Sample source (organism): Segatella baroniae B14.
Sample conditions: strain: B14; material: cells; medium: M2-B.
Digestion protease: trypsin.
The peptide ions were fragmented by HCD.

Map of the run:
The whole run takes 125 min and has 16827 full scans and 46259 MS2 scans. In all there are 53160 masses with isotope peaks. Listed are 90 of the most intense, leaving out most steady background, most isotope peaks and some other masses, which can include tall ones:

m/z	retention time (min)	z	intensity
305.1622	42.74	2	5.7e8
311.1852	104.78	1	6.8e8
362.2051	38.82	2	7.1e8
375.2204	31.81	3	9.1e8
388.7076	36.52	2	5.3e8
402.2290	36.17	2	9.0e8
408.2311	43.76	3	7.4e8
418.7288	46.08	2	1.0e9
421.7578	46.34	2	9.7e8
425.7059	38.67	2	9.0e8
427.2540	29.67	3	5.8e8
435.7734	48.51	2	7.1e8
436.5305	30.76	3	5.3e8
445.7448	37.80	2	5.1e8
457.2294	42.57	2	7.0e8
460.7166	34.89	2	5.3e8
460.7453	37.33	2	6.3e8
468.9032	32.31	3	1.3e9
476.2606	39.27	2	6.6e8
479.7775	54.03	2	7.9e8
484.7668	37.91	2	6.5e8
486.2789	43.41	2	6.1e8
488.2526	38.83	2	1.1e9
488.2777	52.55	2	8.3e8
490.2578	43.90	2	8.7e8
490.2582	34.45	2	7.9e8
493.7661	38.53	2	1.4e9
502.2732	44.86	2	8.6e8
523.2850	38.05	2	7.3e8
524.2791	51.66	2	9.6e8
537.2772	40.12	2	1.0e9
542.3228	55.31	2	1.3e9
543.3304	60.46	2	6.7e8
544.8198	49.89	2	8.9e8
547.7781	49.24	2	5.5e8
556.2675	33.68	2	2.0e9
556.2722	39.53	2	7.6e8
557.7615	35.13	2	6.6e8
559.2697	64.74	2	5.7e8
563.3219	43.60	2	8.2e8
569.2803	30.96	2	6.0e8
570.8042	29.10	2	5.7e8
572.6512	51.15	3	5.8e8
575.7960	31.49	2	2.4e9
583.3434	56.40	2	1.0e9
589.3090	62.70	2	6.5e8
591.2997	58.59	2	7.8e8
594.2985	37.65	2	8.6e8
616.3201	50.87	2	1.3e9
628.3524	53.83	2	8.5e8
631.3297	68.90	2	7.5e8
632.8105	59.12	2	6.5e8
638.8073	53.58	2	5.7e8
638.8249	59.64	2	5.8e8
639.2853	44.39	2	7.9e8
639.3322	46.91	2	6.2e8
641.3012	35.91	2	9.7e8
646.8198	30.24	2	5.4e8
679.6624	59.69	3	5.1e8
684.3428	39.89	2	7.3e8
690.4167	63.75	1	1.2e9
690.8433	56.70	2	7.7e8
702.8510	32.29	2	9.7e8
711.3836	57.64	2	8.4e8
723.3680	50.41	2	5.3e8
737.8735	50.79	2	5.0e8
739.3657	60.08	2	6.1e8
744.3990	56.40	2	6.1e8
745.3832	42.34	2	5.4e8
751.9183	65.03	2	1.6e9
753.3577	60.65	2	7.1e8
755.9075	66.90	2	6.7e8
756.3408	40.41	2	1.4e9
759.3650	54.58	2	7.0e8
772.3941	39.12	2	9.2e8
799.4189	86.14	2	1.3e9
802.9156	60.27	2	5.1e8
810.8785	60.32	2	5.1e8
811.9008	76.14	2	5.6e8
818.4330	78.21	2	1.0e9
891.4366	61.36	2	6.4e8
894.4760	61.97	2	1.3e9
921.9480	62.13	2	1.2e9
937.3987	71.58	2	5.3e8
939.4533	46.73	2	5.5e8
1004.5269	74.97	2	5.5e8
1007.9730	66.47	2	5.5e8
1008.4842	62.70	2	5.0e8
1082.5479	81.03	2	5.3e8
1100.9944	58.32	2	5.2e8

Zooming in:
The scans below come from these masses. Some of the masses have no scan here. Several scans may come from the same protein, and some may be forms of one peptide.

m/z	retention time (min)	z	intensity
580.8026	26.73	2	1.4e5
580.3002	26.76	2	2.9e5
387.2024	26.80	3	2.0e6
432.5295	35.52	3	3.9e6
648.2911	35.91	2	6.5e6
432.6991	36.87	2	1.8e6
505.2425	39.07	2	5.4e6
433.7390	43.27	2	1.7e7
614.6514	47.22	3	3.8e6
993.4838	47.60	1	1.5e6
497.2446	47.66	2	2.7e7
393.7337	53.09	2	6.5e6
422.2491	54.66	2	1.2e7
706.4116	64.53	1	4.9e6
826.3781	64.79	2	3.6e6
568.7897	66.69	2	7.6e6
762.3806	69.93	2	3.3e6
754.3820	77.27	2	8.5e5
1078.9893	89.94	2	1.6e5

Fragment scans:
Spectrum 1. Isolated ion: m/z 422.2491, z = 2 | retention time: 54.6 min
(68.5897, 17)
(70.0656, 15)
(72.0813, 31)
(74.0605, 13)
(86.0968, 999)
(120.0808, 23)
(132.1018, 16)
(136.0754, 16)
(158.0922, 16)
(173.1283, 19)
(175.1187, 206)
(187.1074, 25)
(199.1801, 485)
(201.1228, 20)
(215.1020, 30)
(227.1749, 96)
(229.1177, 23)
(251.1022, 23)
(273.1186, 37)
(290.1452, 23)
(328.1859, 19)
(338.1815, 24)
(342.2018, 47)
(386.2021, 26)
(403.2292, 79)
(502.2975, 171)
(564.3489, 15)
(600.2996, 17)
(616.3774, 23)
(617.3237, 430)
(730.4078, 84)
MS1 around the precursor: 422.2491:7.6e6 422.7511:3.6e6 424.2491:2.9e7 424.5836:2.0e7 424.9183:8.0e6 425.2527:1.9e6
Top hit: LLDVIDR
How sure: very strong, 99%
Not ruled out: none found
Assignments:
(68.5897, 17) none
(70.0656, 15) none
(72.0813, 31) imm V
(74.0605, 13) none
(86.0968, 999) imm L/I
(120.0808, 23) none
(132.1018, 16) none
(136.0754, 16) none
(158.0922, 16) y1-NH3
(173.1283, 19) none
(175.1187, 206) y1
(187.1074, 25) int DV-CO
(199.1801, 485) a2
(201.1228, 20) int LD-CO
(215.1020, 30) int DV
(227.1749, 96) b2
(229.1177, 23) int LD
(251.1022, 23) none
(273.1186, 37) y2-NH3
(290.1452, 23) y2
(328.1859, 19) int LDV
(338.1815, 24) none
(342.2018, 47) b3
(386.2021, 26) y3-NH3
(403.2292, 79) y3
(502.2975, 171) y4
(564.3489, 15) none
(600.2996, 17) y5-NH3
(616.3774, 23) none
(617.3237, 430) y5
(730.4078, 84) y6

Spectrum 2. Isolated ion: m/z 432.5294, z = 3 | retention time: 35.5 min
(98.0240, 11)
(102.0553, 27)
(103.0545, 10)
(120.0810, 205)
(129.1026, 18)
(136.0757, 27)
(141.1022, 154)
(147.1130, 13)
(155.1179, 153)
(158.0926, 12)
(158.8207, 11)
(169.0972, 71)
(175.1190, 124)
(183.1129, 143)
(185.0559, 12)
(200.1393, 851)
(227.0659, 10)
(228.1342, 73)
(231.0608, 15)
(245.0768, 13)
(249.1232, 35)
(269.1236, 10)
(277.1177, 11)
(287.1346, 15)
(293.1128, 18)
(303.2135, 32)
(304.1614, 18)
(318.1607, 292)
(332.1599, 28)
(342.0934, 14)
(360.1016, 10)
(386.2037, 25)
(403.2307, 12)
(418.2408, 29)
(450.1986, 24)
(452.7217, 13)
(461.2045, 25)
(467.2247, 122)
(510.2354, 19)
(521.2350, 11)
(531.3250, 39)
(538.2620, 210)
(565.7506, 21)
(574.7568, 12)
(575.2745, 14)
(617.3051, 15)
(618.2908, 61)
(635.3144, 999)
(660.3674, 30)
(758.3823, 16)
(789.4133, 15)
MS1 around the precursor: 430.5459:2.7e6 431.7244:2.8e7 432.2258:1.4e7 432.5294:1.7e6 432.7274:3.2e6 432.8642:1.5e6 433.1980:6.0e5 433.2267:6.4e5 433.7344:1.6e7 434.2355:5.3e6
Top hit: FEDDEELDRK
How sure: strong, 90%
Not ruled out: none found
Assignments:
(98.0240, 11) none
(102.0553, 27) imm E
(103.0545, 10) none
(120.0810, 205) imm F
(129.1026, 18) y1-H2O
(136.0757, 27) none
(141.1022, 154) none
(147.1130, 13) y1
(155.1179, 153) none
(158.0926, 12) none
(158.8207, 11) none
(169.0972, 71) none
(175.1190, 124) none
(183.1129, 143) none
(185.0559, 12) none
(200.1393, 851) none
(227.0659, 10) none
(228.1342, 73) none
(231.0608, 15) none
(245.0768, 13) none
(249.1232, 35) a2
(269.1236, 10) none
(277.1177, 11) b2
(287.1346, 15) none
(293.1128, 18) none
(303.2135, 32) y2
(304.1614, 18) none
(318.1607, 292) none
(332.1599, 28) none
(342.0934, 14) none
(360.1016, 10) none
(386.2037, 25) y6-H2O^2
(403.2307, 12) none
(418.2408, 29) y3
(450.1986, 24) none
(452.7217, 13) y7^2
(461.2045, 25) none
(467.2247, 122) none
(510.2354, 19) y8^2
(521.2350, 11) none
(531.3250, 39) y4
(538.2620, 210) none
(565.7506, 21) y9-H2O^2
(574.7568, 12) y9^2
(575.2745, 14) none
(617.3051, 15) none
(618.2908, 61) none
(635.3144, 999) none
(660.3674, 30) y5
(758.3823, 16) none
(789.4133, 15) y6

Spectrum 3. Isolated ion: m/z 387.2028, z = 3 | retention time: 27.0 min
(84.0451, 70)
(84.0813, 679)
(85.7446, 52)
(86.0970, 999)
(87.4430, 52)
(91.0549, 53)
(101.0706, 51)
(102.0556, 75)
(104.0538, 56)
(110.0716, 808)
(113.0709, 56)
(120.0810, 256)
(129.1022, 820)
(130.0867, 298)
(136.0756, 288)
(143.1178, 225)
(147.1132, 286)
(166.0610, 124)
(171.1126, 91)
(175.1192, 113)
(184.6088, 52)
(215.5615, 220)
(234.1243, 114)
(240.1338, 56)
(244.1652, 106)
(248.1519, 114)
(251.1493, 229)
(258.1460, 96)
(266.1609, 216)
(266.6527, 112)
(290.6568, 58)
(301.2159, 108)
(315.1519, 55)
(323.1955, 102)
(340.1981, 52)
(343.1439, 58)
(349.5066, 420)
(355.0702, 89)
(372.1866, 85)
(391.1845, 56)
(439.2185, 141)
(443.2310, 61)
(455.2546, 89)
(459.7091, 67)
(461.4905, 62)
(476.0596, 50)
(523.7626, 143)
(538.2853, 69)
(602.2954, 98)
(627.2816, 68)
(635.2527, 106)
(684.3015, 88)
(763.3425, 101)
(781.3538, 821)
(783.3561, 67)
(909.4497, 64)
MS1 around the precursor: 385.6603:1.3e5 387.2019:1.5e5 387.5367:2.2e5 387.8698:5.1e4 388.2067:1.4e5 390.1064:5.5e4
Top hit: LHKPGGMYEK
How sure: very strong, 99%
Not ruled out: none found
Assignments:
(84.0451, 70) imm E-H2O
(84.0813, 679) imm K-NH3
(85.7446, 52) none
(86.0970, 999) imm L/I
(87.4430, 52) none
(91.0549, 53) none
(101.0706, 51) none
(102.0556, 75) imm E
(104.0538, 56) imm M
(110.0716, 808) imm H
(113.0709, 56) none
(120.0810, 256) none
(129.1022, 820) y1-H2O
(130.0867, 298) y1-NH3
(136.0756, 288) imm Y
(143.1178, 225) none
(147.1132, 286) y1
(166.0610, 124) none
(171.1126, 91) none
(175.1192, 113) none
(184.6088, 52) none
(215.5615, 220) none
(234.1243, 114) none
(240.1338, 56) none
(244.1652, 106) none
(248.1519, 114) none
(251.1493, 229) b2
(258.1460, 96) y2-H2O
(266.1609, 216) int HK
(266.6527, 112) none
(290.6568, 58) none
(301.2159, 108) none
(315.1519, 55) none
(323.1955, 102) none
(340.1981, 52) int KPGG
(343.1439, 58) int PGGM
(349.5066, 420) y9^3
(355.0702, 89) none
(372.1866, 85) none
(391.1845, 56) y7^2
(439.2185, 141) y3
(443.2310, 61) none
(455.2546, 89) none
(459.7091, 67) none
(461.4905, 62) none
(476.0596, 50) none
(523.7626, 143) y9^2
(538.2853, 69) none
(602.2954, 98) none
(627.2816, 68) y5
(635.2527, 106) int PGGMYE
(684.3015, 88) y6
(763.3425, 101) y7-H2O
(781.3538, 821) y7
(783.3561, 67) none
(909.4497, 64) y8

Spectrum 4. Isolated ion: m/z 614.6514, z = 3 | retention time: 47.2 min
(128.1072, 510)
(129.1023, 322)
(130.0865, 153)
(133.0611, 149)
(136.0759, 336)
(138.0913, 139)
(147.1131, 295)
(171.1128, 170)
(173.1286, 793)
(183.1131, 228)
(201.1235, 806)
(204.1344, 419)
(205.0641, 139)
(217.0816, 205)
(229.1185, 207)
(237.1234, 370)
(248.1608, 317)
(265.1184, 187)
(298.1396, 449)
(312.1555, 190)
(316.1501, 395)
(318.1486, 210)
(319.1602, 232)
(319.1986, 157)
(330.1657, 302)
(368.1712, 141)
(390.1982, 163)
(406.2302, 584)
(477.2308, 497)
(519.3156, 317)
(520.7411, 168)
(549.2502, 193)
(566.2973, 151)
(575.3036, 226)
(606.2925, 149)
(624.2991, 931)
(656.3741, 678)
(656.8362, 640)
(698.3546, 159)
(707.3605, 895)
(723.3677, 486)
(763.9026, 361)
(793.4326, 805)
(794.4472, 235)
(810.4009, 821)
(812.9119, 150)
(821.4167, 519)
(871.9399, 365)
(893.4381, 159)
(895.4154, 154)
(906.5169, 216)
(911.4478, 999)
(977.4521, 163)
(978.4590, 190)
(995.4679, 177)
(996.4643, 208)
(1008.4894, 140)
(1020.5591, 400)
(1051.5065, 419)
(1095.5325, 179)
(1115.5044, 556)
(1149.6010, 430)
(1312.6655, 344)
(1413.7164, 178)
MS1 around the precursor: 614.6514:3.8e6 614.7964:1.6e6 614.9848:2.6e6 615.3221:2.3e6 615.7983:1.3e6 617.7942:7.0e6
Top hit: VTDLTYENIHHISATK
How sure: very strong, 99%
Not ruled out: none found
Assignments:
(128.1072, 510) none
(129.1023, 322) y1-H2O
(130.0865, 153) y1-NH3
(133.0611, 149) none
(136.0759, 336) imm Y
(138.0913, 139) none
(147.1131, 295) y1
(171.1128, 170) none
(173.1286, 793) a2
(183.1131, 228) b2-H2O
(201.1235, 806) b2
(204.1344, 419) none
(205.0641, 139) none
(217.0816, 205) int TD
(229.1185, 207) int DL
(237.1234, 370) int TY-CO
(248.1608, 317) y2
(265.1184, 187) int TY
(298.1396, 449) b3-H2O
(312.1555, 190) int TDL-H2O
(316.1501, 395) b3
(318.1486, 210) none
(319.1602, 232) none
(319.1986, 157) y3
(330.1657, 302) int TDL
(368.1712, 141) none
(390.1982, 163) none
(406.2302, 584) y4
(477.2308, 497) none
(519.3156, 317) y5
(520.7411, 168) none
(549.2502, 193) none
(566.2973, 151) y10-H2O^2
(575.3036, 226) y10^2
(606.2925, 149) none
(624.2991, 931) none
(656.3741, 678) y6
(656.8362, 640) y11^2
(698.3546, 159) y12-H2O^2
(707.3605, 895) y12^2
(723.3677, 486) none
(763.9026, 361) y13^2
(793.4326, 805) y7
(794.4472, 235) none
(810.4009, 821) none
(812.9119, 150) none
(821.4167, 519) y14^2
(871.9399, 365) y15^2
(893.4381, 159) none
(895.4154, 154) none
(906.5169, 216) y8
(911.4478, 999) none
(977.4521, 163) none
(978.4590, 190) none
(995.4679, 177) none
(996.4643, 208) none
(1008.4894, 140) none
(1020.5591, 400) y9
(1051.5065, 419) none
(1095.5325, 179) none
(1115.5044, 556) none
(1149.6010, 430) y10
(1312.6655, 344) y11
(1413.7164, 178) y12

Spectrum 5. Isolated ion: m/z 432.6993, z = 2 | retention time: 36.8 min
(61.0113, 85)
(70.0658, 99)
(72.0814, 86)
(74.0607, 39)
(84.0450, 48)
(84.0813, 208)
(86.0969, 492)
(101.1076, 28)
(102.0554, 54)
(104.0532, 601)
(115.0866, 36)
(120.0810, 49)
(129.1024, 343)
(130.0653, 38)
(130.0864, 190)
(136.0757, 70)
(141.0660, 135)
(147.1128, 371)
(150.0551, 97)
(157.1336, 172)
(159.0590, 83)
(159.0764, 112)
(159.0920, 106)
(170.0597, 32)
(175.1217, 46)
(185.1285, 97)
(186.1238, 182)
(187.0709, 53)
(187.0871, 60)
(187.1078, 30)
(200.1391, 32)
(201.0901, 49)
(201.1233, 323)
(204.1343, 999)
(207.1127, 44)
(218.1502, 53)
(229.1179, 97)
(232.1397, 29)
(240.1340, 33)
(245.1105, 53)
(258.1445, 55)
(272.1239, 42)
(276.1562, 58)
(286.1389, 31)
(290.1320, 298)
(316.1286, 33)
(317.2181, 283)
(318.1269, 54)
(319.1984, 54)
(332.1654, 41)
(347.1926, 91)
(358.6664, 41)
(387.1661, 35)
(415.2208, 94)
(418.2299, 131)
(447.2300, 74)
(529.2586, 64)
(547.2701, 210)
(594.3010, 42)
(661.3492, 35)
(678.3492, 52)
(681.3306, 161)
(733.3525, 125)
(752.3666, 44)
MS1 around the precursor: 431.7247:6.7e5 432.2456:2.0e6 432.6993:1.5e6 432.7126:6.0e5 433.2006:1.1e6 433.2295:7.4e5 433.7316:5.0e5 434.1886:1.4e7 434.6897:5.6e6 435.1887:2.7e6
Top hit: MWEAAEK
How sure: very strong, 99%
Not ruled out: none found
Assignments:
(61.0113, 85) none
(70.0658, 99) none
(72.0814, 86) none
(74.0607, 39) none
(84.0450, 48) imm E-H2O
(84.0813, 208) imm K-NH3
(86.0969, 492) none
(101.1076, 28) imm K
(102.0554, 54) imm E
(104.0532, 601) imm M
(115.0866, 36) none
(120.0810, 49) none
(129.1024, 343) y1-H2O
(130.0653, 38) none
(130.0864, 190) y1-NH3
(136.0757, 70) none
(141.0660, 135) none
(147.1128, 371) y1
(150.0551, 97) none
(157.1336, 172) none
(159.0590, 83) none
(159.0764, 112) none
(159.0920, 106) imm W
(170.0597, 32) none
(175.1217, 46) none
(185.1285, 97) none
(186.1238, 182) none
(187.0709, 53) none
(187.0871, 60) none
(187.1078, 30) none
(200.1391, 32) none
(201.0901, 49) none
(201.1233, 323) none
(204.1343, 999) none
(207.1127, 44) none
(218.1502, 53) none
(229.1179, 97) none
(232.1397, 29) none
(240.1340, 33) none
(245.1105, 53) none
(258.1445, 55) y2-H2O
(272.1239, 42) int EAA
(276.1562, 58) y2
(286.1389, 31) none
(290.1320, 298) a2
(316.1286, 33) none
(317.2181, 283) none
(318.1269, 54) b2
(319.1984, 54) none
(332.1654, 41) none
(347.1926, 91) y3
(358.6664, 41) y6-NH3^2
(387.1661, 35) int WEA
(415.2208, 94) none
(418.2299, 131) y4
(447.2300, 74) none
(529.2586, 64) y5-H2O
(547.2701, 210) y5
(594.3010, 42) none
(661.3492, 35) none
(678.3492, 52) none
(681.3306, 161) none
(733.3525, 125) y6
(752.3666, 44) none
Likely co-fragmented peptide: LASFTNGR, 2+, precursor 433.23. Ions: b2 185.1285, y2 232.1397, y4 447.2300, y5 594.3010, y6 681.3306, y7 752.3666

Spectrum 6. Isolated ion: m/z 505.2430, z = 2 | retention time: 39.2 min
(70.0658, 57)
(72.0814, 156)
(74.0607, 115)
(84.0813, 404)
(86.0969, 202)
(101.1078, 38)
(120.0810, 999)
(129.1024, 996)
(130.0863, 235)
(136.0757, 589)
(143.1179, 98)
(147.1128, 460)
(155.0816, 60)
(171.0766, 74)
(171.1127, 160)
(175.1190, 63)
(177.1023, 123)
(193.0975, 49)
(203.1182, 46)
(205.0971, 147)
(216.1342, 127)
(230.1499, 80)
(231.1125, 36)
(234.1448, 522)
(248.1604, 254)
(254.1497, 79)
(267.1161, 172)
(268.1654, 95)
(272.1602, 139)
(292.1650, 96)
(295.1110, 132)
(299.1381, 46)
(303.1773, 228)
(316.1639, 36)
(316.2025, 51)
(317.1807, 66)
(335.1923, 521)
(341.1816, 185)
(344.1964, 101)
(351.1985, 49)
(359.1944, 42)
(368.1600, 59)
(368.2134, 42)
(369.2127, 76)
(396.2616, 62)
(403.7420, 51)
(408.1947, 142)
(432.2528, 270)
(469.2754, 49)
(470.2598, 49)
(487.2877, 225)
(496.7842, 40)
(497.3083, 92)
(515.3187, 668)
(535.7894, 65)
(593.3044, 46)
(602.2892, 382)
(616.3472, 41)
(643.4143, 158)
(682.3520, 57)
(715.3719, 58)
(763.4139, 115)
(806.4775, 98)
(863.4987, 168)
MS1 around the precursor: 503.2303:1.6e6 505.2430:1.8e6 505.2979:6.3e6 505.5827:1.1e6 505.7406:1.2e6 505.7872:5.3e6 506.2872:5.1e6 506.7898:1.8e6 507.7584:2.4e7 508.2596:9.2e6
Top hit: M[Oxidation]FIPSDQR
How sure: strong, 95%
Not ruled out: none found
Assignments:
(70.0658, 57) imm P
(72.0814, 156) none
(74.0607, 115) none
(84.0813, 404) none
(86.0969, 202) imm L/I
(101.1078, 38) none
(120.0810, 999) imm F
(129.1024, 996) none
(130.0863, 235) none
(136.0757, 589) none
(143.1179, 98) none
(147.1128, 460) none
(155.0816, 60) none
(171.0766, 74) none
(171.1127, 160) none
(175.1190, 63) y1
(177.1023, 123) none
(193.0975, 49) none
(203.1182, 46) none
(205.0971, 147) none
(216.1342, 127) none
(230.1499, 80) none
(231.1125, 36) b2-CH4SO
(234.1448, 522) none
(248.1604, 254) none
(254.1497, 79) none
(267.1161, 172) a2
(268.1654, 95) none
(272.1602, 139) none
(292.1650, 96) none
(295.1110, 132) b2
(299.1381, 46) none
(303.1773, 228) y2
(316.1639, 36) none
(316.2025, 51) none
(317.1807, 66) none
(335.1923, 521) none
(341.1816, 185) none
(344.1964, 101) b3-CH4SO
(351.1985, 49) none
(359.1944, 42) none
(368.1600, 59) none
(368.2134, 42) none
(369.2127, 76) none
(396.2616, 62) none
(403.7420, 51) none
(408.1947, 142) b3
(432.2528, 270) none
(469.2754, 49) none
(470.2598, 49) none
(487.2877, 225) none
(496.7842, 40) none
(497.3083, 92) none
(515.3187, 668) none
(535.7894, 65) none
(593.3044, 46) none
(602.2892, 382) y5
(616.3472, 41) none
(643.4143, 158) none
(682.3520, 57) none
(715.3719, 58) y6
(763.4139, 115) none
(806.4775, 98) none
(863.4987, 168) none

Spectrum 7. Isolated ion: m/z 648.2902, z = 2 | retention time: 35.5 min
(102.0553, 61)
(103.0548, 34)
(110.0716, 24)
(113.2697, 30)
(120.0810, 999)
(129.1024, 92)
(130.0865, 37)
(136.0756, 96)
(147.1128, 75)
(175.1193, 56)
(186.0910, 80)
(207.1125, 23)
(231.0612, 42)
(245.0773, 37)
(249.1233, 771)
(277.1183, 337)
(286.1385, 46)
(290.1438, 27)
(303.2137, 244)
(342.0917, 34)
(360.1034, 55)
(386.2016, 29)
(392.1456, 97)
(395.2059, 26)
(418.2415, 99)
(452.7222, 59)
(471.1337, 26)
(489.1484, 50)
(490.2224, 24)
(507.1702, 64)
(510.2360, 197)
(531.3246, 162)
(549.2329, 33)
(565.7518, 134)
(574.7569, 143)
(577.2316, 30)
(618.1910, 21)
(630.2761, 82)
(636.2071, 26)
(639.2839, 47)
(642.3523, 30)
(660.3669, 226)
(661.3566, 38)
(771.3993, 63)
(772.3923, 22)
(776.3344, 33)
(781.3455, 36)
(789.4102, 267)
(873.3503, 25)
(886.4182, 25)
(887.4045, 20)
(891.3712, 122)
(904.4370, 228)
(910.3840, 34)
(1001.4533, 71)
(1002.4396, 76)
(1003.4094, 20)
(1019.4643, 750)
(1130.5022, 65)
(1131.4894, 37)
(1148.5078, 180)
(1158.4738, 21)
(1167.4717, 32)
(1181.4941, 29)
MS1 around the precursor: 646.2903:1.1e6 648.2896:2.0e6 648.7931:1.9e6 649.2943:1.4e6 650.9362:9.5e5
The same neutral mass as scan 2, at another charge and at about the same time. The peaks in common include that scan's y2, y3, y4, y5, y6, y7^2, y8^2 and y9^2.
Top hit: FEDDEELDRK
How sure: very strong, 99%
Not ruled out: none found
Assignments:
(102.0553, 61) imm E
(103.0548, 34) none
(110.0716, 24) none
(113.2697, 30) none
(120.0810, 999) imm F
(129.1024, 92) y1-H2O
(130.0865, 37) y1-NH3
(136.0756, 96) none
(147.1128, 75) y1
(175.1193, 56) none
(186.0910, 80) none
(207.1125, 23) none
(231.0612, 42) int DD
(245.0773, 37) int ED
(249.1233, 771) a2
(277.1183, 337) b2
(286.1385, 46) none
(290.1438, 27) none
(303.2137, 244) y2
(342.0917, 34) int EDD-H2O
(360.1034, 55) int EDD
(386.2016, 29) y6-H2O^2
(392.1456, 97) b3
(395.2059, 26) y6^2
(418.2415, 99) y3
(452.7222, 59) y7^2
(471.1337, 26) none
(489.1484, 50) int EDDE
(490.2224, 24) none
(507.1702, 64) b4
(510.2360, 197) y8^2
(531.3246, 162) y4
(549.2329, 33) none
(565.7518, 134) y9-H2O^2
(574.7569, 143) y9^2
(577.2316, 30) none
(618.1910, 21) none
(630.2761, 82) none
(636.2071, 26) none
(639.2839, 47) p-H2O^2
(642.3523, 30) y5-H2O
(660.3669, 226) y5
(661.3566, 38) none
(771.3993, 63) y6-H2O
(772.3923, 22) none
(776.3344, 33) none
(781.3455, 36) none
(789.4102, 267) y6
(873.3503, 25) none
(886.4182, 25) y7-H2O
(887.4045, 20) y7-NH3
(891.3712, 122) none
(904.4370, 228) y7
(910.3840, 34) none
(1001.4533, 71) y8-H2O
(1002.4396, 76) y8-NH3
(1003.4094, 20) none
(1019.4643, 750) y8
(1130.5022, 65) y9-H2O
(1131.4894, 37) y9-NH3
(1148.5078, 180) y9
(1158.4738, 21) none
(1167.4717, 32) none
(1181.4941, 29) none

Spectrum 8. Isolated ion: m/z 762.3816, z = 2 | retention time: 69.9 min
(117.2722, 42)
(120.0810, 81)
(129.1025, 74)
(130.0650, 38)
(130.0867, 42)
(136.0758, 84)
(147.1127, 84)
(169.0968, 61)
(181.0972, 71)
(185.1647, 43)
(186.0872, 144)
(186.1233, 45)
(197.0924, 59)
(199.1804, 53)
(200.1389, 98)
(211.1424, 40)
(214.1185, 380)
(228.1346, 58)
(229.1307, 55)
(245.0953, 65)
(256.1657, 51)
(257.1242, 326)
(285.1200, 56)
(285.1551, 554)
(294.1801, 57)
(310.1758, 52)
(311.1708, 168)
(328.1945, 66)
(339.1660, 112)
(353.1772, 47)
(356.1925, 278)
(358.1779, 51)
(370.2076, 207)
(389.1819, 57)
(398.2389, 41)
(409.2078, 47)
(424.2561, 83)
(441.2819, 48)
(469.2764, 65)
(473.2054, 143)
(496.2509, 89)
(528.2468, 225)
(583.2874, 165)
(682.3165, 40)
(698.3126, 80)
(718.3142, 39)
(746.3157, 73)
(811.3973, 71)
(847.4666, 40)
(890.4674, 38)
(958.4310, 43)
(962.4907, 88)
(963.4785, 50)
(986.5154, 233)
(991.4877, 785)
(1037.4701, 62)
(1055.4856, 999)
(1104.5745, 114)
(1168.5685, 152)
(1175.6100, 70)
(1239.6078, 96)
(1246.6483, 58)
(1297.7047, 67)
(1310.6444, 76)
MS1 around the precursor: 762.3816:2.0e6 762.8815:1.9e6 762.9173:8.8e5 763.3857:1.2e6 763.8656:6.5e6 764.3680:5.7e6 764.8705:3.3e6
Top hit: VNAALPM[Oxidation]IDSWYK
How sure: very strong, 99%
Not ruled out: none found
Assignments:
(117.2722, 42) none
(120.0810, 81) none
(129.1025, 74) y1-H2O
(130.0650, 38) none
(130.0867, 42) y1-NH3
(136.0758, 84) imm Y
(147.1127, 84) y1
(169.0968, 61) none
(181.0972, 71) none
(185.1647, 43) none
(186.0872, 144) int NA
(186.1233, 45) a2
(197.0924, 59) b2-NH3
(199.1804, 53) none
(200.1389, 98) none
(211.1424, 40) int LP
(214.1185, 380) b2
(228.1346, 58) none
(229.1307, 55) none
(245.0953, 65) int PM[Oxidation]
(256.1657, 51) int AAL
(257.1242, 326) int NAA
(285.1200, 56) none
(285.1551, 554) b3
(294.1801, 57) none
(310.1758, 52) y2
(311.1708, 168) none
(328.1945, 66) none
(339.1660, 112) b4-NH3
(353.1772, 47) none
(356.1925, 278) b4
(358.1779, 51) int LPM[Oxidation]
(370.2076, 207) int NAAL
(389.1819, 57) none
(398.2389, 41) none
(409.2078, 47) none
(424.2561, 83) none
(441.2819, 48) a5
(469.2764, 65) b5
(473.2054, 143) int PM[Oxidation]ID
(496.2509, 89) y3
(528.2468, 225) y8^2
(583.2874, 165) y4
(682.3165, 40) none
(698.3126, 80) y5
(718.3142, 39) none
(746.3157, 73) int PM[Oxidation]IDSW
(811.3973, 71) y6
(847.4666, 40) none
(890.4674, 38) none
(958.4310, 43) y7
(962.4907, 88) none
(963.4785, 50) none
(986.5154, 233) none
(991.4877, 785) y8-CH4SO
(1037.4701, 62) y8-H2O
(1055.4856, 999) y8
(1104.5745, 114) y9-CH4SO
(1168.5685, 152) y9
(1175.6100, 70) y10-CH4SO
(1239.6078, 96) y10
(1246.6483, 58) y11-CH4SO
(1297.7047, 67) none
(1310.6444, 76) y11

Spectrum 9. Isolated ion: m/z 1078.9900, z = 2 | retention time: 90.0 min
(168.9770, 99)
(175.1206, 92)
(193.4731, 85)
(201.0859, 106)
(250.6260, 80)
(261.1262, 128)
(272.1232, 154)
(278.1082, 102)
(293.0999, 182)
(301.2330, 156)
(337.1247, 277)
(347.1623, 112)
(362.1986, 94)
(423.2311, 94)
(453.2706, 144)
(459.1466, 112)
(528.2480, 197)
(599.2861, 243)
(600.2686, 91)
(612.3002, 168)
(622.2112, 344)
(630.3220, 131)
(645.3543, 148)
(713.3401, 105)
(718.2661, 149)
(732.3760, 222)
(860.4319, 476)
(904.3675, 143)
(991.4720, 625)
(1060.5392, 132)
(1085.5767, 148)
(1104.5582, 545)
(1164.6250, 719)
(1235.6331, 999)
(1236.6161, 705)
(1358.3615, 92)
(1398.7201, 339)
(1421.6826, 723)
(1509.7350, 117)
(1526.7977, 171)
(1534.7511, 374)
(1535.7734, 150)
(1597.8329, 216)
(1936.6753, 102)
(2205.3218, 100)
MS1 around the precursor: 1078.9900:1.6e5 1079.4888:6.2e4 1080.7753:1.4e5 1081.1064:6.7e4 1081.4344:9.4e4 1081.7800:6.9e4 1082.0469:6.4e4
Top hit: no peptide assigned

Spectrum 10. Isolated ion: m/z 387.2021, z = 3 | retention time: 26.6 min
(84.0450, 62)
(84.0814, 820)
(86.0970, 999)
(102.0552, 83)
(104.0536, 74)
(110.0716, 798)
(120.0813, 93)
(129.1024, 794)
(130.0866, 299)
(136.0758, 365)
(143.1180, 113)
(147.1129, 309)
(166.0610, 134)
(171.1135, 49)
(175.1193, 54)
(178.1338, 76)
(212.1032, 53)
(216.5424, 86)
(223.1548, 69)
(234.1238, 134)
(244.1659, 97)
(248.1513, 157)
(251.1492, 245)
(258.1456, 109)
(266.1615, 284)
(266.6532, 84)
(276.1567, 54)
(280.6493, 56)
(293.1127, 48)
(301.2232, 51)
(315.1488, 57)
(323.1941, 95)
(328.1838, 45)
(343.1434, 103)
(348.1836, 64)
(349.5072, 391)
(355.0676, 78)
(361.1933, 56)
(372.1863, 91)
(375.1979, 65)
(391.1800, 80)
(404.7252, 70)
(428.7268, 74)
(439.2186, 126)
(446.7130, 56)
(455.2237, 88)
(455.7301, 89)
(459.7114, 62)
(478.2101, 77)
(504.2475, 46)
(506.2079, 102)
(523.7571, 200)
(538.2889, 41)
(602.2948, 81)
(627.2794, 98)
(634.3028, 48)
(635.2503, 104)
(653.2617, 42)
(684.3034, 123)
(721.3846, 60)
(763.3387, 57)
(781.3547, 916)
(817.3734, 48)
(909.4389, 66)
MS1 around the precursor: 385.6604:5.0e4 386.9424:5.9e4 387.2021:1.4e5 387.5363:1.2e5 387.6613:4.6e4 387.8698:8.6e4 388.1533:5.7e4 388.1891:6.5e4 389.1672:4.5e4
The same precursor as scan 3 and at about the same time. The peaks in common include scan 3's y3, y5, y6, y7, y7^2, y8, y9^2 and y9^3.
Top hit: LHKPGGMYEK
How sure: very strong, 99%
Not ruled out: none found
Assignments:
(84.0450, 62) imm E-H2O
(84.0814, 820) imm K-NH3
(86.0970, 999) imm L/I
(102.0552, 83) imm E
(104.0536, 74) imm M
(110.0716, 798) imm H
(120.0813, 93) none
(129.1024, 794) y1-H2O
(130.0866, 299) y1-NH3
(136.0758, 365) imm Y
(143.1180, 113) none
(147.1129, 309) y1
(166.0610, 134) none
(171.1135, 49) none
(175.1193, 54) none
(178.1338, 76) none
(212.1032, 53) int PGG
(216.5424, 86) none
(223.1548, 69) a2
(234.1238, 134) none
(244.1659, 97) none
(248.1513, 157) none
(251.1492, 245) b2
(258.1456, 109) y2-H2O
(266.1615, 284) int HK
(266.6532, 84) none
(276.1567, 54) y2
(280.6493, 56) none
(293.1127, 48) int YE
(301.2232, 51) none
(315.1488, 57) none
(323.1941, 95) none
(328.1838, 45) none
(343.1434, 103) int PGGM
(348.1836, 64) none
(349.5072, 391) y9^3
(355.0676, 78) none
(361.1933, 56) b7^2
(372.1863, 91) none
(375.1979, 65) none
(391.1800, 80) y7^2
(404.7252, 70) none
(428.7268, 74) none
(439.2186, 126) y3
(446.7130, 56) y8-NH3^2
(455.2237, 88) y8^2
(455.7301, 89) none
(459.7114, 62) none
(478.2101, 77) none
(504.2475, 46) none
(506.2079, 102) int PGGMY
(523.7571, 200) y9^2
(538.2889, 41) none
(602.2948, 81) none
(627.2794, 98) y5
(634.3028, 48) none
(635.2503, 104) int PGGMYE
(653.2617, 42) none
(684.3034, 123) y6
(721.3846, 60) b7
(763.3387, 57) y7-H2O
(781.3547, 916) y7
(817.3734, 48) none
(909.4389, 66) y8

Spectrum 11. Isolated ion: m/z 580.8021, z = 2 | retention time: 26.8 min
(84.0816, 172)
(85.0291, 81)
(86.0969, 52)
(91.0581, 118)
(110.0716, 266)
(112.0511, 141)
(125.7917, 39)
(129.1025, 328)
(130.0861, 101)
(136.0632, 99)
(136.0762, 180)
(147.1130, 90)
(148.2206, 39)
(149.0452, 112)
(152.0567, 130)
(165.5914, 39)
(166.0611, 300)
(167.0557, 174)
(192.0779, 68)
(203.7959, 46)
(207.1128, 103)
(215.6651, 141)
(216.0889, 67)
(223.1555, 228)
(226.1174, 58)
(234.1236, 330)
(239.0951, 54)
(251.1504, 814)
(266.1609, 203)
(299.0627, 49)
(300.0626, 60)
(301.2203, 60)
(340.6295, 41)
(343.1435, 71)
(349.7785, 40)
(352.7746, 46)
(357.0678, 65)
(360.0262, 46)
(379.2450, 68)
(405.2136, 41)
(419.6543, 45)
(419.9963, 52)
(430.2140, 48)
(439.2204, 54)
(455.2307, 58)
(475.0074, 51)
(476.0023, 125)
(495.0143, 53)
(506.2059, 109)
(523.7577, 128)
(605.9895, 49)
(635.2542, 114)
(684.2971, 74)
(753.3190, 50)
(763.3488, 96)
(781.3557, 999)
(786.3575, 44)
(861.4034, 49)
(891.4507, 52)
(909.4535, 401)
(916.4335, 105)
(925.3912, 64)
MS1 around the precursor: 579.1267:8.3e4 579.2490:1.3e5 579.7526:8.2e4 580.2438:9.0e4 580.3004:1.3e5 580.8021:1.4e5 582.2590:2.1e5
Top hit: LHKPGGMYEK with an M+1 precursor
How sure: very strong, 99%
Not ruled out: none found
Assignments:
(84.0816, 172) imm K-NH3
(85.0291, 81) none
(86.0969, 52) imm L/I
(91.0581, 118) none
(110.0716, 266) imm H
(112.0511, 141) none
(125.7917, 39) none
(129.1025, 328) y1-H2O
(130.0861, 101) y1-NH3
(136.0632, 99) none
(136.0762, 180) imm Y
(147.1130, 90) y1
(148.2206, 39) none
(149.0452, 112) none
(152.0567, 130) none
(165.5914, 39) none
(166.0611, 300) none
(167.0557, 174) none
(192.0779, 68) none
(203.7959, 46) none
(207.1128, 103) none
(215.6651, 141) none
(216.0889, 67) none
(223.1555, 228) a2
(226.1174, 58) none
(234.1236, 330) none
(239.0951, 54) none
(251.1504, 814) b2
(266.1609, 203) int HK
(299.0627, 49) none
(300.0626, 60) none
(301.2203, 60) none
(340.6295, 41) none
(343.1435, 71) int PGGM
(349.7785, 40) none
(352.7746, 46) none
(357.0678, 65) none
(360.0262, 46) none
(379.2450, 68) b3
(405.2136, 41) none
(419.6543, 45) none
(419.9963, 52) none
(430.2140, 48) none
(439.2204, 54) y3
(455.2307, 58) y8^2
(475.0074, 51) none
(476.0023, 125) none
(495.0143, 53) none
(506.2059, 109) int PGGMY
(523.7577, 128) y9^2
(605.9895, 49) none
(635.2542, 114) int PGGMYE
(684.2971, 74) y6
(753.3190, 50) none
(763.3488, 96) y7-H2O
(781.3557, 999) y7
(786.3575, 44) none
(861.4034, 49) none
(891.4507, 52) y8-H2O
(909.4535, 401) y8
(916.4335, 105) none
(925.3912, 64) none

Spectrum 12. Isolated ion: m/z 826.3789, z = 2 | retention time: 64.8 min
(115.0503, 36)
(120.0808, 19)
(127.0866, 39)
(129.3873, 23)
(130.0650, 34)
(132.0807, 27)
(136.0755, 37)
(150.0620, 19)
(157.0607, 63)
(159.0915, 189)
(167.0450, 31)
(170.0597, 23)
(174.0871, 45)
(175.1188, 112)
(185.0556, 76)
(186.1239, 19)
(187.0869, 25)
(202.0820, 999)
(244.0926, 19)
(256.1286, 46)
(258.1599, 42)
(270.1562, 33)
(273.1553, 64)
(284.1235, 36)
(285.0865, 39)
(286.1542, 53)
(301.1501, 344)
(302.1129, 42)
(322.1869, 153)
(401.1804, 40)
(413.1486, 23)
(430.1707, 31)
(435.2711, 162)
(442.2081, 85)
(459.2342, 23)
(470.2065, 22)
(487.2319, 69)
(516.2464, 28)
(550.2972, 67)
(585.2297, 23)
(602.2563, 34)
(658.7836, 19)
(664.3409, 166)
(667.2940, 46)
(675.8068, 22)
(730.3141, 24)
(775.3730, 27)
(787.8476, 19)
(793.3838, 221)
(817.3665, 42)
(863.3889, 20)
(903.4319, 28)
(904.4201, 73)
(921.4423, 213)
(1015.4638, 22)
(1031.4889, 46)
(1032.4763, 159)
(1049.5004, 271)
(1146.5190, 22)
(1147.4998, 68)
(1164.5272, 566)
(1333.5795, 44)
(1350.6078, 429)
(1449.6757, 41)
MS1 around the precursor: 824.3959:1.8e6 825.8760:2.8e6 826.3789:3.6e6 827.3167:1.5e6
Top hit: SNVWDQQENDIFR with an M+1 precursor
How sure: very strong, 99%
Not ruled out: none found
Assignments:
(115.0503, 36) none
(120.0808, 19) imm F
(127.0866, 39) none
(129.3873, 23) none
(130.0650, 34) none
(132.0807, 27) none
(136.0755, 37) none
(150.0620, 19) none
(157.0607, 63) none
(159.0915, 189) imm W
(167.0450, 31) none
(170.0597, 23) none
(174.0871, 45) a2
(175.1188, 112) y1
(185.0556, 76) b2-NH3
(186.1239, 19) none
(187.0869, 25) none
(202.0820, 999) b2
(244.0926, 19) int DQ
(256.1286, 46) none
(258.1599, 42) int VW-CO
(270.1562, 33) none
(273.1553, 64) a3
(284.1235, 36) b3-NH3
(285.0865, 39) none
(286.1542, 53) int VW
(301.1501, 344) b3
(302.1129, 42) int WD
(322.1869, 153) y2
(401.1804, 40) int VWD
(413.1486, 23) none
(430.1707, 31) int WDQ
(435.2711, 162) y3
(442.2081, 85) none
(459.2342, 23) a4
(470.2065, 22) b4-NH3
(487.2319, 69) b4
(516.2464, 28) y8-H2O^2
(550.2972, 67) y4
(585.2297, 23) b5-NH3
(602.2563, 34) b5
(658.7836, 19) none
(664.3409, 166) y5
(667.2940, 46) y10-NH3^2
(675.8068, 22) y10^2
(730.3141, 24) b6
(775.3730, 27) y6-H2O
(787.8476, 19) none
(793.3838, 221) y6
(817.3665, 42) p-NH3^2
(863.3889, 20) none
(903.4319, 28) y7-H2O
(904.4201, 73) y7-NH3
(921.4423, 213) y7
(1015.4638, 22) none
(1031.4889, 46) y8-H2O
(1032.4763, 159) y8-NH3
(1049.5004, 271) y8
(1146.5190, 22) y9-H2O
(1147.4998, 68) y9-NH3
(1164.5272, 566) y9
(1333.5795, 44) y10-NH3
(1350.6078, 429) y10
(1449.6757, 41) y11

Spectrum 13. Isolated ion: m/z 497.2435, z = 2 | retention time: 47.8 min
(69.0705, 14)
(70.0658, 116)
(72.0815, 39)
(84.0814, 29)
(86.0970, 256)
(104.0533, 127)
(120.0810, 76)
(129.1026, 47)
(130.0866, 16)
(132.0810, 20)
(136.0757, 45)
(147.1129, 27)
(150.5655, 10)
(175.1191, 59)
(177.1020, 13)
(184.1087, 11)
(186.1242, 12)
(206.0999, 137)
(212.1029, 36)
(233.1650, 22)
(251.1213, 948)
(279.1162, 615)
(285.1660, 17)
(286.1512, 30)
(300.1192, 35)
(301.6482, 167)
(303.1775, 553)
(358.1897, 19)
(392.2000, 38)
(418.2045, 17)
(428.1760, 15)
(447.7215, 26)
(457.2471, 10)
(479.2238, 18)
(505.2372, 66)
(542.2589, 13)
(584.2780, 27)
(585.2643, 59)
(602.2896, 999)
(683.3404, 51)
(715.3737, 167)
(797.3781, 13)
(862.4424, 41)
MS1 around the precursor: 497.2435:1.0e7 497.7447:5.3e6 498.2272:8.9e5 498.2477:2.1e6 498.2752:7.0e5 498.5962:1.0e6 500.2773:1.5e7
Relative to scan 6, the neutral mass is about 16.00 Da lighter. Recurring here: that scan's y1, y2, y5 and y6. Moved by the same mass: scan 6's b2 to 279.1162, b3 to 392.2000.
Top hit: MFIPSDQR
How sure: very strong, 99%
Not ruled out: none found
Assignments:
(69.0705, 14) none
(70.0658, 116) imm P
(72.0815, 39) none
(84.0814, 29) none
(86.0970, 256) imm L/I
(104.0533, 127) imm M
(120.0810, 76) imm F
(129.1026, 47) none
(130.0866, 16) none
(132.0810, 20) none
(136.0757, 45) none
(147.1129, 27) none
(150.5655, 10) none
(175.1191, 59) y1
(177.1020, 13) none
(184.1087, 11) none
(186.1242, 12) none
(206.0999, 137) none
(212.1029, 36) none
(233.1650, 22) none
(251.1213, 948) a2
(279.1162, 615) b2
(285.1660, 17) y2-H2O
(286.1512, 30) y2-NH3
(300.1192, 35) int PSD
(301.6482, 167) y5^2
(303.1775, 553) y2
(358.1897, 19) y6^2
(392.2000, 38) b3
(418.2045, 17) y3
(428.1760, 15) int PSDQ
(447.7215, 26) none
(457.2471, 10) none
(479.2238, 18) none
(505.2372, 66) y4
(542.2589, 13) none
(584.2780, 27) y5-H2O
(585.2643, 59) y5-NH3
(602.2896, 999) y5
(683.3404, 51) none
(715.3737, 167) y6
(797.3781, 13) none
(862.4424, 41) y7

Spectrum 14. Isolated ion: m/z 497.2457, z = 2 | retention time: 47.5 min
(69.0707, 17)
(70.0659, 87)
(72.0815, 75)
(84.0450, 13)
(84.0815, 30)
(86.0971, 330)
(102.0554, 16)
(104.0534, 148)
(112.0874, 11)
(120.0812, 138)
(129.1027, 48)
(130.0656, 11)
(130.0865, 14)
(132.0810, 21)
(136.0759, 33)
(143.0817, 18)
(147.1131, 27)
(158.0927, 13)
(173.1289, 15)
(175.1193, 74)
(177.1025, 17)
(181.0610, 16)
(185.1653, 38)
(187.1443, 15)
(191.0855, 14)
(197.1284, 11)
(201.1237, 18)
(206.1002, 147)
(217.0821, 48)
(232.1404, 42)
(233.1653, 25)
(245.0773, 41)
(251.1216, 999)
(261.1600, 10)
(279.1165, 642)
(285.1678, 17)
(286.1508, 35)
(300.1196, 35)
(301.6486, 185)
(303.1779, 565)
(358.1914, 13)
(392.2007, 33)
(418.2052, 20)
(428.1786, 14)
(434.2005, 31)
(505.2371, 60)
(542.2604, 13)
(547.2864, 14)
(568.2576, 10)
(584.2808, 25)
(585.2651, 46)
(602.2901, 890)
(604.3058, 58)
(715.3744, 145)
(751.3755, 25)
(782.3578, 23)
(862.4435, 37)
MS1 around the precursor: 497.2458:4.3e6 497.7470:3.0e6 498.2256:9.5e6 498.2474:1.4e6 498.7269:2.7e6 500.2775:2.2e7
The same precursor as scan 13 and at about the same time. The peaks in common include scan 13's y2, y3, y4, y5, y5^2, y6, y6^2 and y7.
Top hit: MFIPSDQR
How sure: very strong, 99%
Not ruled out: none found
Assignments:
(69.0707, 17) none
(70.0659, 87) imm P
(72.0815, 75) none
(84.0450, 13) imm Q-NH3
(84.0815, 30) none
(86.0971, 330) imm L/I
(102.0554, 16) none
(104.0534, 148) imm M
(112.0874, 11) imm R-NH3
(120.0812, 138) imm F
(129.1027, 48) none
(130.0656, 11) none
(130.0865, 14) none
(132.0810, 21) none
(136.0759, 33) none
(143.0817, 18) none
(147.1131, 27) none
(158.0927, 13) y1-NH3
(173.1289, 15) none
(175.1193, 74) y1
(177.1025, 17) none
(181.0610, 16) none
(185.1653, 38) none
(187.1443, 15) none
(191.0855, 14) none
(197.1284, 11) none
(201.1237, 18) none
(206.1002, 147) none
(217.0821, 48) none
(232.1404, 42) none
(233.1653, 25) int FI-CO
(245.0773, 41) none
(251.1216, 999) a2
(261.1600, 10) int FI
(279.1165, 642) b2
(285.1678, 17) y2-H2O
(286.1508, 35) y2-NH3
(300.1196, 35) int PSD
(301.6486, 185) y5^2
(303.1779, 565) y2
(358.1914, 13) y6^2
(392.2007, 33) b3
(418.2052, 20) y3
(428.1786, 14) int PSDQ
(434.2005, 31) none
(505.2371, 60) y4
(542.2604, 13) none
(547.2864, 14) none
(568.2576, 10) none
(584.2808, 25) y5-H2O
(585.2651, 46) y5-NH3
(602.2901, 890) y5
(604.3058, 58) none
(715.3744, 145) y6
(751.3755, 25) none
(782.3578, 23) none
(862.4435, 37) y7
Likely co-fragmented peptide: DEFGISDGR, 2+, precursor 498.22. Ions: y2 232.1404, b2 245.0773, y4 434.2005, y5 547.2864, y6 604.3058, y7 751.3755

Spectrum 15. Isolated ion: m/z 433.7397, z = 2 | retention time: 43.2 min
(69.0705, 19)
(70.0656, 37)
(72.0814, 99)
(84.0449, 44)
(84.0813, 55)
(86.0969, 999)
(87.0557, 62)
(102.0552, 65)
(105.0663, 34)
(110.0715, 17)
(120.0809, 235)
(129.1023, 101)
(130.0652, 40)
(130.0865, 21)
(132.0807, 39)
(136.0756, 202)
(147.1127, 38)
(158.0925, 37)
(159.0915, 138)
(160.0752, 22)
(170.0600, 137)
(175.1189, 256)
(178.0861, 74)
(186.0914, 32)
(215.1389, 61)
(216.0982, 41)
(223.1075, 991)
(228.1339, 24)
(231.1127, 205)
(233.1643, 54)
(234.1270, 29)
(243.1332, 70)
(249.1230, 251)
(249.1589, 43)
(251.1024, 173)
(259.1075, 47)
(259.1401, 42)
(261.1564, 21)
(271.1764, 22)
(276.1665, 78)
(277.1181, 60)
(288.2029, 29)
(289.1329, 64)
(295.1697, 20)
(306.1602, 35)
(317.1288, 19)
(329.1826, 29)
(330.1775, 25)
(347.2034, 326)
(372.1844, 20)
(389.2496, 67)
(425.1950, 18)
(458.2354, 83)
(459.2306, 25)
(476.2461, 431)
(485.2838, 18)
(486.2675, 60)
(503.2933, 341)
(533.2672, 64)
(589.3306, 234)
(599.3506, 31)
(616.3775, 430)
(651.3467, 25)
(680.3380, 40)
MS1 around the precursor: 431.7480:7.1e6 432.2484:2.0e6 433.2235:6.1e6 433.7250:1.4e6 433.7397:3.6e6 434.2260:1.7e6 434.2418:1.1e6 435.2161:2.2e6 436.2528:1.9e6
Top hit: SYINTIR
How sure: very strong, 99%
Not ruled out: none found
Assignments:
(69.0705, 19) none
(70.0656, 37) none
(72.0814, 99) none
(84.0449, 44) none
(84.0813, 55) none
(86.0969, 999) imm L/I
(87.0557, 62) imm N
(102.0552, 65) none
(105.0663, 34) none
(110.0715, 17) none
(120.0809, 235) none
(129.1023, 101) none
(130.0652, 40) none
(130.0865, 21) none
(132.0807, 39) none
(136.0756, 202) imm Y
(147.1127, 38) none
(158.0925, 37) y1-NH3
(159.0915, 138) none
(160.0752, 22) none
(170.0600, 137) none
(175.1189, 256) y1
(178.0861, 74) none
(186.0914, 32) none
(215.1389, 61) int TI
(216.0982, 41) int NT
(223.1075, 991) a2
(228.1339, 24) int IN
(231.1127, 205) none
(233.1643, 54) none
(234.1270, 29) none
(243.1332, 70) none
(249.1230, 251) none
(249.1589, 43) none
(251.1024, 173) b2
(259.1075, 47) none
(259.1401, 42) none
(261.1564, 21) none
(271.1764, 22) y2-NH3
(276.1665, 78) none
(277.1181, 60) none
(288.2029, 29) y2
(289.1329, 64) none
(295.1697, 20) none
(306.1602, 35) none
(317.1288, 19) none
(329.1826, 29) int INT
(330.1775, 25) none
(347.2034, 326) none
(372.1844, 20) none
(389.2496, 67) y3
(425.1950, 18) none
(458.2354, 83) none
(459.2306, 25) none
(476.2461, 431) none
(485.2838, 18) y4-H2O
(486.2675, 60) y4-NH3
(503.2933, 341) y4
(533.2672, 64) none
(589.3306, 234) none
(599.3506, 31) y5-NH3
(616.3775, 430) y5
(651.3467, 25) none
(680.3380, 40) none

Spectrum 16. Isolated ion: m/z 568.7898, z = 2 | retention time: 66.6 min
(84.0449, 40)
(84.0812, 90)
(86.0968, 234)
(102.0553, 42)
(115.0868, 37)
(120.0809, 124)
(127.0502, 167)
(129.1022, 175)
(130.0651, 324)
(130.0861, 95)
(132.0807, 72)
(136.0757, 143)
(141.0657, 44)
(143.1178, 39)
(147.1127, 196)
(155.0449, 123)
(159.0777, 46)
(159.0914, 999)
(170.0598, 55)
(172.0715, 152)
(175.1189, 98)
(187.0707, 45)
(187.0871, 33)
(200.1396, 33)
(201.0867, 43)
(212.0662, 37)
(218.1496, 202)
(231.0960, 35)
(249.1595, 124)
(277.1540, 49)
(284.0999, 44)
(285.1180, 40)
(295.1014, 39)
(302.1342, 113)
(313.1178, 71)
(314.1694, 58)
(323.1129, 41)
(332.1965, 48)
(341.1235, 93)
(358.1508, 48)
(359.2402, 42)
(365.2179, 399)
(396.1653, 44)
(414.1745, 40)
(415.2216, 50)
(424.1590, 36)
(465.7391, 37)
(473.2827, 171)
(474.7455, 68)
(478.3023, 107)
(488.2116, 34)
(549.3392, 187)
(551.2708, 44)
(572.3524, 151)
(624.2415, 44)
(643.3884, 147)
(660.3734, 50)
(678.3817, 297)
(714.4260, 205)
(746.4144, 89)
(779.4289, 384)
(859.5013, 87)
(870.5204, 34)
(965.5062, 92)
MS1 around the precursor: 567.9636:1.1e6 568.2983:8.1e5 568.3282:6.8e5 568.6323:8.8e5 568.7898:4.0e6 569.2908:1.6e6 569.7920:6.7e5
Top hit: GNWTEAIFAK
How sure: very strong, 99%
Not ruled out: none found
Assignments:
(84.0449, 40) imm E-H2O
(84.0812, 90) imm K-NH3
(86.0968, 234) imm L/I
(102.0553, 42) imm E
(115.0868, 37) none
(120.0809, 124) imm F
(127.0502, 167) none
(129.1022, 175) y1-H2O
(130.0651, 324) none
(130.0861, 95) y1-NH3
(132.0807, 72) none
(136.0757, 143) none
(141.0657, 44) none
(143.1178, 39) none
(147.1127, 196) y1
(155.0449, 123) b2-NH3
(159.0777, 46) none
(159.0914, 999) imm W
(170.0598, 55) none
(172.0715, 152) b2
(175.1189, 98) none
(187.0707, 45) none
(187.0871, 33) none
(200.1396, 33) y2-H2O
(201.0867, 43) int EA
(212.0662, 37) none
(218.1496, 202) y2
(231.0960, 35) int TE
(249.1595, 124) none
(277.1540, 49) none
(284.0999, 44) none
(285.1180, 40) none
(295.1014, 39) none
(302.1342, 113) int TEA
(313.1178, 71) none
(314.1694, 58) int EAI
(323.1129, 41) none
(332.1965, 48) int AIF
(341.1235, 93) b3-NH3
(358.1508, 48) b3
(359.2402, 42) none
(365.2179, 399) y3
(396.1653, 44) none
(414.1745, 40) none
(415.2216, 50) int TEAI
(424.1590, 36) none
(465.7391, 37) none
(473.2827, 171) none
(474.7455, 68) y8-NH3^2
(478.3023, 107) y4
(488.2116, 34) int WTEA
(549.3392, 187) y5
(551.2708, 44) none
(572.3524, 151) none
(624.2415, 44) none
(643.3884, 147) none
(660.3734, 50) y6-H2O
(678.3817, 297) y6
(714.4260, 205) none
(746.4144, 89) none
(779.4289, 384) y7
(859.5013, 87) none
(870.5204, 34) none
(965.5062, 92) y8

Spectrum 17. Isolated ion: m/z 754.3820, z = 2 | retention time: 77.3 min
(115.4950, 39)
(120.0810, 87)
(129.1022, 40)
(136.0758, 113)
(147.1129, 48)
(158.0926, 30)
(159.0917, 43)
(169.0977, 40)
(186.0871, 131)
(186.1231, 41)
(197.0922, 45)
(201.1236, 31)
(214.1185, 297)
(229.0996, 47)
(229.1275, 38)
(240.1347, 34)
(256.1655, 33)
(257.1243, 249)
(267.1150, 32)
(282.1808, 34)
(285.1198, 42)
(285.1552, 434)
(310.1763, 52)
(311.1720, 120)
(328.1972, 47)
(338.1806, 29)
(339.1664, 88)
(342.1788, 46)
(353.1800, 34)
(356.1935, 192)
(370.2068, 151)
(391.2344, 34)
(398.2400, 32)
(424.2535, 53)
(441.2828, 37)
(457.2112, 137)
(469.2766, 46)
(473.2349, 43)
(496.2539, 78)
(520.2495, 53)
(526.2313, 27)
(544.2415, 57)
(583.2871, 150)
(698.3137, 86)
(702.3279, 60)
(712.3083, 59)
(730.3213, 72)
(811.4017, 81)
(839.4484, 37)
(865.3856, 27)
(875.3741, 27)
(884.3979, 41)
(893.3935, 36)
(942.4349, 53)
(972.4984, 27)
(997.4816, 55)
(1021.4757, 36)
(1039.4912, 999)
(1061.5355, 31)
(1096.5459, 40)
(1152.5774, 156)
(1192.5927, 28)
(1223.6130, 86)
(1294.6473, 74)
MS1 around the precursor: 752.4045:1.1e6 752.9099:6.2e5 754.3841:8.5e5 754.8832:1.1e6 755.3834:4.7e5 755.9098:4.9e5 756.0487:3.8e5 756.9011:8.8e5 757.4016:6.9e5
Compared with scan 8, the neutral mass is about 16.00 Da lighter. Shared peaks include that scan's b4, b5, y1, y2, y3, y4, y5 and y6. Shifted by that mass, divided by the ion's charge: scan 8's y7 to 942.4349, y8 to 1039.4912, y8^2 to 520.2495, y9 to 1152.5774, y10 to 1223.6130.
Top hit: VNAALPMIDSWYK
How sure: very strong, 99%
Not ruled out: none found
Assignments:
(115.4950, 39) none
(120.0810, 87) none
(129.1022, 40) y1-H2O
(136.0758, 113) imm Y
(147.1129, 48) y1
(158.0926, 30) int NA-CO
(159.0917, 43) imm W
(169.0977, 40) none
(186.0871, 131) int NA
(186.1231, 41) a2
(197.0922, 45) b2-NH3
(201.1236, 31) none
(214.1185, 297) b2
(229.0996, 47) int PM
(229.1275, 38) none
(240.1347, 34) none
(256.1655, 33) int AAL
(257.1243, 249) int NAA
(267.1150, 32) none
(282.1808, 34) int ALP
(285.1198, 42) none
(285.1552, 434) b3
(310.1763, 52) y2
(311.1720, 120) none
(328.1972, 47) a4
(338.1806, 29) b4-H2O
(339.1664, 88) b4-NH3
(342.1788, 46) none
(353.1800, 34) none
(356.1935, 192) b4
(370.2068, 151) int NAAL
(391.2344, 34) none
(398.2400, 32) none
(424.2535, 53) none
(441.2828, 37) a5
(457.2112, 137) int PMID
(469.2766, 46) b5
(473.2349, 43) none
(496.2539, 78) y3
(520.2495, 53) y8^2
(526.2313, 27) none
(544.2415, 57) int PMIDS
(583.2871, 150) y4
(698.3137, 86) y5
(702.3279, 60) none
(712.3083, 59) none
(730.3213, 72) int PMIDSW
(811.4017, 81) y6
(839.4484, 37) none
(865.3856, 27) none
(875.3741, 27) none
(884.3979, 41) none
(893.3935, 36) none
(942.4349, 53) y7
(972.4984, 27) none
(997.4816, 55) none
(1021.4757, 36) y8-H2O
(1039.4912, 999) y8
(1061.5355, 31) none
(1096.5459, 40) none
(1152.5774, 156) y9
(1192.5927, 28) none
(1223.6130, 86) y10
(1294.6473, 74) y11

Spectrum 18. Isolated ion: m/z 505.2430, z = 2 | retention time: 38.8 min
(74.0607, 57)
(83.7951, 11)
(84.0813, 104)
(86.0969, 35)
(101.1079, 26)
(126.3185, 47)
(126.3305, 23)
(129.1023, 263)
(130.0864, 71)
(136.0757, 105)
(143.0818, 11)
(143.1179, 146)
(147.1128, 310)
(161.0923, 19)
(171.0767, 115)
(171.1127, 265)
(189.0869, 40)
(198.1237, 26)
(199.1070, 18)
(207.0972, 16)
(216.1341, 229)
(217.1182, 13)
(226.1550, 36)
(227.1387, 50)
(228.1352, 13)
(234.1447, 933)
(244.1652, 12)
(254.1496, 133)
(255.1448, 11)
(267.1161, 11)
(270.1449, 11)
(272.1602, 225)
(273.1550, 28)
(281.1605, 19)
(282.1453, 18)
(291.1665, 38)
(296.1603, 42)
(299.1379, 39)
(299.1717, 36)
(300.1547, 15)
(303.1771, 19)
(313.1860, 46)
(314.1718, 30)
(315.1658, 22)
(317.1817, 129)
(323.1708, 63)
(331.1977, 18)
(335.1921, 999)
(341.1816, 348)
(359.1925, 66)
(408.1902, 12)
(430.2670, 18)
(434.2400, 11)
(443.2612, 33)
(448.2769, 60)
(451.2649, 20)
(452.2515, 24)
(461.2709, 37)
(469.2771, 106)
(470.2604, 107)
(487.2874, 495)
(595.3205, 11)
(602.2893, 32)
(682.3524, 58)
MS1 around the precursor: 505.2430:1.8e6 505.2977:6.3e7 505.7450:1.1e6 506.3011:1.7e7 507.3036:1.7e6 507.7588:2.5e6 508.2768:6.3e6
The same precursor as scan 6 and at about the same time. Recurring here: that scan's b3, y2 and y5.
Top hit: M[Oxidation]FIPSDQR
How sure: moderate, 75%
Not ruled out: something unlisted - very weak, 25%
Assignments:
(74.0607, 57) none
(83.7951, 11) none
(84.0813, 104) none
(86.0969, 35) imm L/I
(101.1079, 26) none
(126.3185, 47) none
(126.3305, 23) none
(129.1023, 263) none
(130.0864, 71) none
(136.0757, 105) none
(143.0818, 11) none
(143.1179, 146) none
(147.1128, 310) none
(161.0923, 19) none
(171.0767, 115) none
(171.1127, 265) none
(189.0869, 40) none
(198.1237, 26) none
(199.1070, 18) none
(207.0972, 16) none
(216.1341, 229) none
(217.1182, 13) none
(226.1550, 36) none
(227.1387, 50) none
(228.1352, 13) none
(234.1447, 933) none
(244.1652, 12) none
(254.1496, 133) none
(255.1448, 11) none
(267.1161, 11) a2
(270.1449, 11) none
(272.1602, 225) none
(273.1550, 28) none
(281.1605, 19) none
(282.1453, 18) none
(291.1665, 38) none
(296.1603, 42) none
(299.1379, 39) none
(299.1717, 36) none
(300.1547, 15) none
(303.1771, 19) y2
(313.1860, 46) none
(314.1718, 30) none
(315.1658, 22) none
(317.1817, 129) none
(323.1708, 63) none
(331.1977, 18) none
(335.1921, 999) none
(341.1816, 348) none
(359.1925, 66) none
(408.1902, 12) b3
(430.2670, 18) none
(434.2400, 11) none
(443.2612, 33) none
(448.2769, 60) none
(451.2649, 20) none
(452.2515, 24) none
(461.2709, 37) none
(469.2771, 106) none
(470.2604, 107) none
(487.2874, 495) none
(595.3205, 11) none
(602.2893, 32) y5
(682.3524, 58) none

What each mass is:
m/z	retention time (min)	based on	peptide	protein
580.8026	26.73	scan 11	LHKPGGMYEK with an M+1 precursor	Uncharacterized protein (D8DWM8)
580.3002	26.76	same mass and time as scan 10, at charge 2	LHKPGGMYEK	Uncharacterized protein (D8DWM8)
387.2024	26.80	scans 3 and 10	LHKPGGMYEK	Uncharacterized protein (D8DWM8)
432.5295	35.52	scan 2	FEDDEELDRK	Uncharacterized protein (D8DWM8)
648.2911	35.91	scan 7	FEDDEELDRK	Uncharacterized protein (D8DWM8)
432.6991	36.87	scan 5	MWEAAEK	Uncharacterized protein (D8DWM8)
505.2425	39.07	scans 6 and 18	M[Oxidation]FIPSDQR	pepO
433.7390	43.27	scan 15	SYINTIR	Uncharacterized protein (D8DWM8)
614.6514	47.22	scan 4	VTDLTYENIHHISATK	Uncharacterized protein (D8DWM8)
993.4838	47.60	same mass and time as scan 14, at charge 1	MFIPSDQR	pepO
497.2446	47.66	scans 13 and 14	MFIPSDQR	pepO
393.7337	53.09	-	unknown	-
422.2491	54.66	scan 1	LLDVIDR	Uncharacterized protein (D8DWM8)
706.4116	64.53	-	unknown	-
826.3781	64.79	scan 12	SNVWDQQENDIFR with an M+1 precursor	Uncharacterized protein (D8DWM8)
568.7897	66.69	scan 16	GNWTEAIFAK	Uncharacterized protein (D8DWM8)
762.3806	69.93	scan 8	VNAALPM[Oxidation]IDSWYK	pepO
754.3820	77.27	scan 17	VNAALPMIDSWYK	pepO
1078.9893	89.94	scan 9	unknown	-

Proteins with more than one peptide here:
- Scans 1, 2, 3, 4, 5, 7, 10, 11, 12, 15 and 16: 8 peptides of Uncharacterized protein (PBR_2062, D8DWM8, Segatella baroniae). These scans cover residues 35-54, 64-70, 120-142, 175-184, 198-207 and 219-228 of its 292 residues.
- Scans 6, 8, 13, 14 and 17: 2 peptides of Endopeptidase PepO (pepO, D8DUH8, Segatella baroniae). These scans cover residues 640-652 and 662-669 of its 673 residues. Scan 18 may belong here too.